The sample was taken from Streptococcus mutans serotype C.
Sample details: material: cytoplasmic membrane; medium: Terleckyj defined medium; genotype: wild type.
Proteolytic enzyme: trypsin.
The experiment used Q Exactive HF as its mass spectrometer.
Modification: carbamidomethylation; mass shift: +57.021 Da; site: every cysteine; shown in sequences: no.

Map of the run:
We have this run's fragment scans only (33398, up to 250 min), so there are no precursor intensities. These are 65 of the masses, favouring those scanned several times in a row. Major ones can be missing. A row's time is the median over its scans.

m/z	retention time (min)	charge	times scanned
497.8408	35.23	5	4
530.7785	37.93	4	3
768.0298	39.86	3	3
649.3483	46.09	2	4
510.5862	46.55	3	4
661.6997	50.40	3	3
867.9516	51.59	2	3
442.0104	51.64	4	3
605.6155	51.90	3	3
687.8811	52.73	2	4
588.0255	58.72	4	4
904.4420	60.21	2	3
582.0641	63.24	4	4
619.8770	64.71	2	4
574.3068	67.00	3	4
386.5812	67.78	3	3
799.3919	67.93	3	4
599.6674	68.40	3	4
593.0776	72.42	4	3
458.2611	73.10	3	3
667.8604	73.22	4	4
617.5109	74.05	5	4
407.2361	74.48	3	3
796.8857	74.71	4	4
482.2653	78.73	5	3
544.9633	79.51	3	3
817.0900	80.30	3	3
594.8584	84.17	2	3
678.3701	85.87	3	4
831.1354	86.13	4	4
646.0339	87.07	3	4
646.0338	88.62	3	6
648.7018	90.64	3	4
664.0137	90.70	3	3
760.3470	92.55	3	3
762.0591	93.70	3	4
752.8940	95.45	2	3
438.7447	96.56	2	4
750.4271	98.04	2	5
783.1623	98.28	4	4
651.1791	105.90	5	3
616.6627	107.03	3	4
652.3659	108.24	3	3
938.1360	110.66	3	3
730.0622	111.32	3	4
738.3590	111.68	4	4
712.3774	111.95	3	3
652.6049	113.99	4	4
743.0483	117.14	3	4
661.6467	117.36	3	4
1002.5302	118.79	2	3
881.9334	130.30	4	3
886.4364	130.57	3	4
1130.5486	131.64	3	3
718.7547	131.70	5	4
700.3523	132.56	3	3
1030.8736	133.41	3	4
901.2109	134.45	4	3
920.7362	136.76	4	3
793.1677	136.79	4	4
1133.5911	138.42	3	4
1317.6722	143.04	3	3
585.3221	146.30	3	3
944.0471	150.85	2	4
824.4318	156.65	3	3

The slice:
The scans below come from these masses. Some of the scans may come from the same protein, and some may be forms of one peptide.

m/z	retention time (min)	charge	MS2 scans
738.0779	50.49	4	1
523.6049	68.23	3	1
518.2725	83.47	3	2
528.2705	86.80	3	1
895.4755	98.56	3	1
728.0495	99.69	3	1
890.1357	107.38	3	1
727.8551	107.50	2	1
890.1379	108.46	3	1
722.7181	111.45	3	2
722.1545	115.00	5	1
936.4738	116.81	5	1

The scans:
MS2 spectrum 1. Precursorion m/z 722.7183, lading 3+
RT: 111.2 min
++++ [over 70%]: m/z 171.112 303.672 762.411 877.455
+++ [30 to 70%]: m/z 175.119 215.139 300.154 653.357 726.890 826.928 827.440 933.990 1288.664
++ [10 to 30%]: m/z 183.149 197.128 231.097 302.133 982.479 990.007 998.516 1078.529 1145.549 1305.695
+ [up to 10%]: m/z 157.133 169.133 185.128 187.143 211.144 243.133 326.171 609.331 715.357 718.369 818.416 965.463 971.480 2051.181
Candidate: GIELTEAFPIISYAQAMRR
Est. probability: 99%
From: Aspartate--tRNA(Asp/Asn) ligase (aspS1, Q8DSG3)
Interpreted peaks:
b2: 171.112
y1: 175.119
internal PI-CO: 183.149
internal LT-CO: 187.143
internal LT-H2O: 197.128
internal PI: 211.144
internal LT: 215.139
internal TE: 231.097
internal IE: 243.133
b3: 300.154
internal TEA: 302.133
y11²⁺: 653.357
y6-NH3: 715.357
y12-NH3²⁺: 718.369
y12²⁺: 726.890
y13²⁺: 762.411
y14-NH3²⁺: 818.416
y14²⁺: 826.928
y15²⁺: 877.455
y16²⁺: 933.990
y8-NH3: 965.463
y8: 982.479
y17-NH3²⁺: 990.007
y17²⁺: 998.516
y9-NH3: 1078.529
y11-NH3: 1288.664
y11: 1305.695

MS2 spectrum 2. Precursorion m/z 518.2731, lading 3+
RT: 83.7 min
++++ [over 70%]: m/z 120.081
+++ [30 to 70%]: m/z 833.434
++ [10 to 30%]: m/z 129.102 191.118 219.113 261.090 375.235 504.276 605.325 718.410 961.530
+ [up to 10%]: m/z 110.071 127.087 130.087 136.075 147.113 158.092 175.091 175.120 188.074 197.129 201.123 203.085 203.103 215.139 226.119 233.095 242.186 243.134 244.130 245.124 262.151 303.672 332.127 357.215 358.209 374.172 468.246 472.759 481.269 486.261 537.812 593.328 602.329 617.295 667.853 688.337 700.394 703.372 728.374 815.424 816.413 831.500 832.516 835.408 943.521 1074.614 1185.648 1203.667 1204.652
Candidate: FAMELKDLTELSR
Est. probability: 99%
From: Aspartate--tRNA(Asp/Asn) ligase (aspS1, Q8DSG3)
Interpreted peaks:
imm(F): 120.081
y1-NH3: 158.092
internal AM-CO: 175.091
y1: 175.120
a2: 191.118
internal LT-H2O: 197.129
internal LS: 201.123
internal AM: 203.085
internal LT: 215.139
b2: 219.113
internal ME-CO: 233.095
internal LK: 242.186
internal EL: 243.134
y4-NH3²⁺: 244.130
y2-NH3: 245.124
internal ME: 261.090
y2: 262.151
internal AME: 332.127
internal LKD: 357.215
y3-NH3: 358.209
internal MEL: 374.172
y3: 375.235
y8-NH3²⁺: 472.759
y8²⁺: 481.269
y4: 504.276
y9²⁺: 537.812
y10-H2O²⁺: 593.328
y10²⁺: 602.329
y5: 605.325
y11²⁺: 667.853
y6-H2O: 700.394
y12²⁺: 703.372
y6: 718.410
y7-H2O: 815.424
y7-NH3: 816.413
y7: 833.434
b7: 835.408
y8-H2O: 943.521
y8: 961.530
y9: 1074.614
y10-H2O: 1185.648
y10: 1203.667

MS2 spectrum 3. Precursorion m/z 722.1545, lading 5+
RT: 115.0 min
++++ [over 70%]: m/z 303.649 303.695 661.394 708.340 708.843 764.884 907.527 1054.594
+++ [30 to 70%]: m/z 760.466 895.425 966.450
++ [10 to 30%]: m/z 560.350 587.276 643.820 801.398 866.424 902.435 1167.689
Candidate: STFKDHNTELLELFEAEDGDM[Oxidation]IFFVTGSLKR selected as M+1
Est. probability: 90%
From: Aspartate--tRNA(Asp/Asn) ligase (aspS1, Q8DSG3)
Interpreted peaks:
y5: 560.350
b10²⁺: 587.276
b11²⁺: 643.820
y6: 661.394
b12²⁺: 708.340
b12²⁺ M+1: 708.843
y7: 760.466
b13²⁺: 764.884
y14²⁺: 801.398
y8: 907.527
y9: 1054.594
y10: 1167.689

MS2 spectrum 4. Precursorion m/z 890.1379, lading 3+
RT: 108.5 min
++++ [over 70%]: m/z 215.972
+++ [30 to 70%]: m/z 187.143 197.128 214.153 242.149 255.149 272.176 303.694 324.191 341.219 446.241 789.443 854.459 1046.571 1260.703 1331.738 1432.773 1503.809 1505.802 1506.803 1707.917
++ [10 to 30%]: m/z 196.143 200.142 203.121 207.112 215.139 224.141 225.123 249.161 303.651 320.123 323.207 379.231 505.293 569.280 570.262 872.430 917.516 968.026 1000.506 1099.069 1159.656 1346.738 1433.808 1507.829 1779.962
Candidate: QLVMDFGVAGFATATIEKGQVTGSLK
Est. probability: 99%
From: Aspartate--tRNA(Asp/Asn) ligase (aspS1, Q8DSG3)
Interpreted peaks:
internal TI-CO: 187.143
internal TI-H2O: 197.128
a2: 214.153
internal TI: 215.139
b2-H2O: 224.141
b2-NH3: 225.123
b2: 242.149
internal DFG: 320.123
b3-H2O: 323.207
b3-NH3: 324.191
b3: 341.219
y5: 505.293
b5-H2O: 569.280
b5-NH3: 570.262
y8: 789.443
y17²⁺: 854.459
b8-H2O: 872.430
y9: 917.516
y20²⁺: 968.026
y10: 1046.571
y22²⁺: 1099.069
y11: 1159.656
y12: 1260.703
y13: 1331.738
y14: 1432.773
y15: 1503.809
y17: 1707.917

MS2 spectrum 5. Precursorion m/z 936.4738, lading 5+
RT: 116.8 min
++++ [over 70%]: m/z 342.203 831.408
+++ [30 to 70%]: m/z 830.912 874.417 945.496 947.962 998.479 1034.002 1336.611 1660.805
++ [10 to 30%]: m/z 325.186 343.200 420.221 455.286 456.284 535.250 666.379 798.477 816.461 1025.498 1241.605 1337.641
Candidate: no peptide assigned

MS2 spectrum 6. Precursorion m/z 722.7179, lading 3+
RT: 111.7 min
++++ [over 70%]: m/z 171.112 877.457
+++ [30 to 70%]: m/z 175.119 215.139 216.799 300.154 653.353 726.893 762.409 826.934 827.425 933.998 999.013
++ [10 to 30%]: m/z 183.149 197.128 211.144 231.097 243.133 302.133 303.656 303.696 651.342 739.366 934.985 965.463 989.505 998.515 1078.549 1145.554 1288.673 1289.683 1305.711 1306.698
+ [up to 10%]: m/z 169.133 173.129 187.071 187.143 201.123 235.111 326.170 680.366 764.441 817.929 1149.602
The same precursor as scan 1. The peaks in common include that scan's y11, y11²⁺, y12²⁺, y13²⁺, y14²⁺, y15²⁺, y16²⁺ and y17²⁺.
Candidate: GIELTEAFPIISYAQAMRR
Est. probability: 90%
From: Aspartate--tRNA(Asp/Asn) ligase (aspS1, Q8DSG3)
Interpreted peaks:
b2: 171.112
internal IS-CO: 173.129
y1: 175.119
internal PI-CO: 183.149
internal LT-CO: 187.143
internal LT-H2O: 197.128
internal IS: 201.123
internal PI: 211.144
internal LT: 215.139
internal TE: 231.097
internal IE: 243.133
b3: 300.154
internal TEA: 302.133
y11²⁺: 653.353
y12²⁺: 726.893
y13²⁺: 762.409
y14-H2O²⁺: 817.929
y14²⁺: 826.934
y15²⁺: 877.457
y16²⁺: 933.998
y8-NH3: 965.463
y17-H2O²⁺: 989.505
y17²⁺: 998.515
y9-NH3: 1078.549
y11-NH3: 1288.673
y11-NH3 M+1: 1289.683
y11: 1305.711

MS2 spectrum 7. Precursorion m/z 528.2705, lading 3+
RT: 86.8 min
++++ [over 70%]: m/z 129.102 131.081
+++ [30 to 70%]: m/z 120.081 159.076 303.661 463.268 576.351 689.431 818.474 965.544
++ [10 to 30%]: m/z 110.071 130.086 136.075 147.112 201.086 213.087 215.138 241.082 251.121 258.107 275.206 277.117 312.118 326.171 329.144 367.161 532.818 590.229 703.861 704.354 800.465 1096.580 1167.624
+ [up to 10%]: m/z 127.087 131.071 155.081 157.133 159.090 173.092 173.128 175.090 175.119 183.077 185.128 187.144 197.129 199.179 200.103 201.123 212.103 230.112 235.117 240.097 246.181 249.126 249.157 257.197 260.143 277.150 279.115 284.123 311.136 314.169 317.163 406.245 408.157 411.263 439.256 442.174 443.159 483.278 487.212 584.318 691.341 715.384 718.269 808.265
Candidate: SAQEAMFELLGMKK
Est. probability: 99%
From: Aspartate--tRNA(Asp/Asn) ligase (aspS1, Q8DSG3)
Interpreted peaks:
imm(F): 120.081
y1-H2O: 129.102
y1-NH3: 130.086
a2: 131.081
y1: 147.112
b2: 159.076
internal EA-CO: 173.092
internal EA-H2O: 183.077
internal AQ: 200.103
internal EA: 201.086
internal QE-CO: 230.112
internal QE-H2O: 240.097
internal MF-CO: 251.121
y2-H2O: 257.197
internal QE: 258.107
internal MK: 260.143
y2: 275.206
internal FE: 277.117
internal MF: 279.115
internal AQE-H2O: 311.136
internal GMK: 317.163
internal AQE: 329.144
y3: 406.245
internal MFE: 408.157
y4: 463.268
y8²⁺: 483.278
b5: 487.212
y5: 576.351
y10²⁺: 584.318
y6: 689.431
y12-H2O²⁺: 703.861
y12-NH3²⁺: 704.354
y7-H2O: 800.465
y7: 818.474
y8: 965.544
y9: 1096.580
y10: 1167.624

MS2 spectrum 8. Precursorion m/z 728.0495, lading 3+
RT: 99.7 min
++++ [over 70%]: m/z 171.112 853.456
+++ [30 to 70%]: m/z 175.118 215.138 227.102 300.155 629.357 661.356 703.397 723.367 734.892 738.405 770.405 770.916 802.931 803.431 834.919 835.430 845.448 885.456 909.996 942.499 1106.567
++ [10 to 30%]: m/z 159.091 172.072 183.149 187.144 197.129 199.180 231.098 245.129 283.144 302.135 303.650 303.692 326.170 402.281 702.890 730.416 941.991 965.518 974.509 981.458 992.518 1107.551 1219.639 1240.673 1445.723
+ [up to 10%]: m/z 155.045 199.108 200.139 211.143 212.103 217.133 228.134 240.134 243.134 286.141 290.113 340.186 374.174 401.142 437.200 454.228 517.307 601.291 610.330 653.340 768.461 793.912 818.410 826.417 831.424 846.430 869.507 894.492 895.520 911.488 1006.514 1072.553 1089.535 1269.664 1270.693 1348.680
Against scan 1, the neutral mass is about 15.99 Da heavier. The peaks in common include scan 1's b2, b3 and y1. Shifted by that mass, divided by the ion's charge: scan 1's y11²⁺ to 661.356, y12²⁺ to 734.892, y13²⁺ to 770.405, y14²⁺ to 834.919, y15²⁺ to 885.456.
Candidate: GIELTEAFPIISYAQAM[Oxidation]RR
Est. probability: 90%
From: Aspartate--tRNA(Asp/Asn) ligase (aspS1, Q8DSG3)
Interpreted peaks:
b2: 171.112
y1: 175.118
b3: 300.155
internal TEA: 302.135
y11-CH4SO²⁺: 629.357
y11²⁺: 661.356
y12-CH4SO²⁺: 702.890
y12-CH4SO²⁺ M+1: 703.397
y12²⁺: 734.892
y13-CH4SO²⁺: 738.405
y13²⁺: 770.405
y14-CH4SO²⁺: 802.931
y14-CH4SO²⁺ M+1: 803.431
y14-NH3²⁺: 826.417
y14²⁺: 834.919
y15-CH4SO²⁺: 853.456
y15²⁺: 885.456
y16-CH4SO²⁺: 909.996
y16²⁺: 941.991
y16²⁺ M+1: 942.499
y17-CH4SO²⁺: 974.509
y8-NH3: 981.458
y17²⁺: 1006.514

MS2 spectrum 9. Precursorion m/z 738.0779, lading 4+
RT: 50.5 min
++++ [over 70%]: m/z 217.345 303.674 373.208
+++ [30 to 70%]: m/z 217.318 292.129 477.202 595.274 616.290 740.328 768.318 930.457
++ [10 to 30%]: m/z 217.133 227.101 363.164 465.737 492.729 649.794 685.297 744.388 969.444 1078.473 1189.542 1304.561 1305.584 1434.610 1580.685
Candidate: YQAMHHPFTQGAFEDGSDWKENPEK
Est. probability: 99%
From: Aspartate--tRNA(Asp/Asn) ligase (aspS1, Q8DSG3)
Interpreted peaks:
internal PE: 227.101
b2: 292.129
b3: 363.164
y3: 373.208
y7²⁺: 465.737
internal AMHH: 477.202
y10²⁺: 595.274
y5: 616.290
b11²⁺: 649.794
b12²⁺: 685.297
a6: 740.328
y6: 744.388
b6: 768.318
y7: 930.457
y17²⁺: 969.444
y10: 1189.542
y11: 1304.561
y13: 1580.685

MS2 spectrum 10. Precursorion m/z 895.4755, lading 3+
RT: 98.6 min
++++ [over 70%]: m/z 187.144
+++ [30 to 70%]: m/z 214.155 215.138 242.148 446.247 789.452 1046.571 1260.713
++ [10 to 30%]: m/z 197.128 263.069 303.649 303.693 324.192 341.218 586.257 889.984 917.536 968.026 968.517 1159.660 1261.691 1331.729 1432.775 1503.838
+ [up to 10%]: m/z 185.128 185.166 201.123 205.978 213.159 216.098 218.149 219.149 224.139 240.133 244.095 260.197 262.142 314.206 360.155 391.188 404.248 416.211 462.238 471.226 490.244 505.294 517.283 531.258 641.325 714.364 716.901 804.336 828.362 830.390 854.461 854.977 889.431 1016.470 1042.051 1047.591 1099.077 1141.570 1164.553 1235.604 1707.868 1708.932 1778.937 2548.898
Relative to scan 4, the neutral mass is about 16.01 Da heavier. Recurring here: that scan's y11, y12, y13, y14, y15, y17²⁺, y20²⁺ and y22²⁺.
Candidate: QLVM[Oxidation]DFGVAGFATATIEKGQVTGSLK
Est. probability: 90%
From: Aspartate--tRNA(Asp/Asn) ligase (aspS1, Q8DSG3)
Interpreted peaks:
internal LV-CO: 185.166
internal TI-CO: 187.144
internal TI-H2O: 197.128
internal VT: 201.123
internal LV: 213.159
a2: 214.155
internal TI: 215.138
b2-H2O: 224.139
b2: 242.148
y2: 260.197
internal M[Oxidation]D: 263.069
b3-NH3: 324.192
b3: 341.218
y4: 404.248
b4-NH3: 471.226
y5: 505.294
b5-NH3: 586.257
y14²⁺: 716.901
y8: 789.452
y17²⁺: 854.461
y18²⁺: 889.984
y9: 917.536
y20²⁺: 968.026
b10-H2O: 1016.470
y10: 1046.571
y22²⁺: 1099.077
y11: 1159.660
b11-NH3: 1164.553
y12: 1260.713
y13: 1331.729
y14: 1432.775
y15: 1503.838
y18: 1778.937

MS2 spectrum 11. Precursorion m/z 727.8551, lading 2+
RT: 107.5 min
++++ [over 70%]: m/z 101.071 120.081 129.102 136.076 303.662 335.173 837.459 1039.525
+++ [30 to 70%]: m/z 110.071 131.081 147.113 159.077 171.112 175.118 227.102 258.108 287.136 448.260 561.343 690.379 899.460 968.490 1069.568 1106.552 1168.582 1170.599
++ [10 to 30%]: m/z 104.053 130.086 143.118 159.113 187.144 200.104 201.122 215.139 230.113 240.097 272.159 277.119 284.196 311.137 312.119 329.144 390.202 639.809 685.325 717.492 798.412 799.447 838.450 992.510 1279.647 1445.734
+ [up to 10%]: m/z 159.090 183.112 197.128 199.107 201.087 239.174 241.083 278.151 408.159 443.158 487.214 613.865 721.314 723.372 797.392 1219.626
Relative to scan 7, the neutral mass is about 128.09 Da lighter. Shared peaks include scan 7's b2, b5 and y1. Shifted by that mass: scan 7's y3 to 278.151 (y2 here), y4 to 335.173 (y3 here), y5 to 448.260 (y4 here), y6 to 561.343 (y5 here), y7 to 690.379 (y6 here).
Candidate: SAQEAMFELLGMK
Est. probability: 99%
From: Aspartate--tRNA(Asp/Asn) ligase (aspS1, Q8DSG3)
Interpreted peaks:
imm(Q): 101.071
imm(M): 104.053
imm(F): 120.081
y1-H2O: 129.102
y1-NH3: 130.086
a2: 131.081
internal LG-CO: 143.118
y1: 147.113
b2: 159.077
internal LG: 171.112
internal AQ: 200.104
internal EA: 201.087
internal QE-CO: 230.113
internal QE-H2O: 240.097
internal QE: 258.108
internal FE: 277.119
y2: 278.151
internal LLG: 284.196
b3: 287.136
internal AQE-H2O: 311.137
internal AQE: 329.144
y3: 335.173
internal FEL: 390.202
internal MFE: 408.159
y4: 448.260
b5: 487.214
y5: 561.343
y11-H2O²⁺: 639.809
y6: 690.379
y7: 837.459
y8: 968.490
y9: 1039.525
y10: 1168.582

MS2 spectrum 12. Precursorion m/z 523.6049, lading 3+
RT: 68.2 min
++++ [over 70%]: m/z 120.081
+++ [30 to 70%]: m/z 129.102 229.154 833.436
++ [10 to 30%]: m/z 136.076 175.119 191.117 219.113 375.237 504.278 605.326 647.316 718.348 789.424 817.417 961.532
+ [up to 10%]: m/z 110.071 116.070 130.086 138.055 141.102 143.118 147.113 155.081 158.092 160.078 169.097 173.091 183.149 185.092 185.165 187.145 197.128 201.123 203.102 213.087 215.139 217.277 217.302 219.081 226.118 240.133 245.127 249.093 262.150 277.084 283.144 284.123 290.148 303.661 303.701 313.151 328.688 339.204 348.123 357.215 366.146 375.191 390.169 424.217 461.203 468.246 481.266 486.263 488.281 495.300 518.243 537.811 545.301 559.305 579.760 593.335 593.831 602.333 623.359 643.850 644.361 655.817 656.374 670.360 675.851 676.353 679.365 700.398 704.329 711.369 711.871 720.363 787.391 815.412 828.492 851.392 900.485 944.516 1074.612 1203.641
Against scan 2, the neutral mass is about 16.00 Da heavier. The peaks in common include scan 2's y4, y5, y7, y8, y8²⁺, y9, y9²⁺ and y10²⁺. Shifted by that mass, divided by the ion's charge: that scan's b7 to 851.392, y11²⁺ to 675.851, y12²⁺ to 711.369.
Candidate: FAM[Oxidation]ELKDLTELSR
Est. probability: 99%
From: Aspartate--tRNA(Asp/Asn) ligase (aspS1, Q8DSG3)
Interpreted peaks:
imm(F): 120.081
y1-NH3: 158.092
y1: 175.119
internal LT-CO: 187.145
a2: 191.117
internal LT-H2O: 197.128
internal LS: 201.123
internal LT: 215.139
internal AM[Oxidation]: 219.081
b2: 219.113
y2-NH3: 245.127
y2: 262.150
internal M[Oxidation]E: 277.084
internal AM[Oxidation]E: 348.123
internal LKD: 357.215
b3: 366.146
y3: 375.237
internal M[Oxidation]EL: 390.169
internal AM[Oxidation]EL: 461.203
y8²⁺: 481.266
y4-H2O: 486.263
y4: 504.278
y9²⁺: 537.811
y10²⁺: 602.333
y5: 605.326
y11-CH4SO²⁺: 643.850
y11²⁺: 675.851
y11²⁺ M+1: 676.353
y12-CH4SO²⁺: 679.365
y6-H2O: 700.398
y12²⁺: 711.369
y12²⁺ M+1: 711.871
y7: 833.436
b7: 851.392
b8-CH4SO: 900.485
y8: 961.532
y9: 1074.612

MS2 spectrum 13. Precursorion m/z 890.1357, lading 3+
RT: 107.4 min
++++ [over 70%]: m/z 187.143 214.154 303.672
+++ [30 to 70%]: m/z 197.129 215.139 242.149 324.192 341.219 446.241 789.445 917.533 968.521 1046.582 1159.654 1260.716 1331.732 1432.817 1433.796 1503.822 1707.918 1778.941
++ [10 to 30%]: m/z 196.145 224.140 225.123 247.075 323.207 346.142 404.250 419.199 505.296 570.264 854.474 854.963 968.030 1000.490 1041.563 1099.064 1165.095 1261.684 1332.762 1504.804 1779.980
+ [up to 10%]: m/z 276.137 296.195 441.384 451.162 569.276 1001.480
The same precursor as scan 4. Recurring here: that scan's y11, y12, y13, y15, y17, y17²⁺, y20²⁺ and y22²⁺.
Candidate: QLVMDFGVAGFATATIEKGQVTGSLK
Est. probability: 99%
From: Aspartate--tRNA(Asp/Asn) ligase (aspS1, Q8DSG3)
Interpreted peaks:
internal TI-CO: 187.143
internal TI-H2O: 197.129
a2: 214.154
internal TI: 215.139
b2-H2O: 224.140
b2-NH3: 225.123
b2: 242.149
internal MD: 247.075
b3-H2O: 323.207
b3-NH3: 324.192
b3: 341.219
internal VMD: 346.142
y4: 404.250
internal MDFG: 451.162
y5: 505.296
b5-H2O: 569.276
b5-NH3: 570.264
y8: 789.445
y17²⁺: 854.474
y9: 917.533
y20²⁺: 968.030
b10-H2O: 1000.490
b10-NH3: 1001.480
y21²⁺: 1041.563
y10: 1046.582
y22²⁺: 1099.064
y11: 1159.654
y12: 1260.716
y25-H2O²⁺: 1261.684
y13: 1331.732
y14: 1432.817
y15: 1503.822
y17: 1707.918
y18: 1778.941

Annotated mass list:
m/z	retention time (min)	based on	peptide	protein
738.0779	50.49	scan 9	YQAMHHPFTQGAFEDGSDWKENPEK	aspS1
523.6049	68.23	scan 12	FAM[Oxidation]ELKDLTELSR	aspS1
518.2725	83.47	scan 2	FAMELKDLTELSR	aspS1
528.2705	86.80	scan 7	SAQEAMFELLGMKK	aspS1
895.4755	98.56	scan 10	QLVM[Oxidation]DFGVAGFATATIEKGQVTGSLK	aspS1
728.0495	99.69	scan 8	GIELTEAFPIISYAQAM[Oxidation]RR	aspS1
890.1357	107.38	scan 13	QLVMDFGVAGFATATIEKGQVTGSLK	aspS1
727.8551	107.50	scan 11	SAQEAMFELLGMK	aspS1
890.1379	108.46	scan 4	QLVMDFGVAGFATATIEKGQVTGSLK	aspS1
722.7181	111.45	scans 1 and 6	GIELTEAFPIISYAQAMRR	aspS1
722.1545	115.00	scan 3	STFKDHNTELLELFEAEDGDM[Oxidation]IFFVTGSLKR selected as M+1	aspS1
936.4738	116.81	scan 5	unlabelled	-

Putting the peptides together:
- Scans 1, 2, 3, 4, 6, 7, 8, 9, 10, 11, 12 and 13: 7 peptides of Aspartate--tRNA(Asp/Asn) ligase (aspS1, Q8DSG3). These scans cover residues 262-280, 290-302, 342-398, 442-466 and 492-505 of its 583 residues.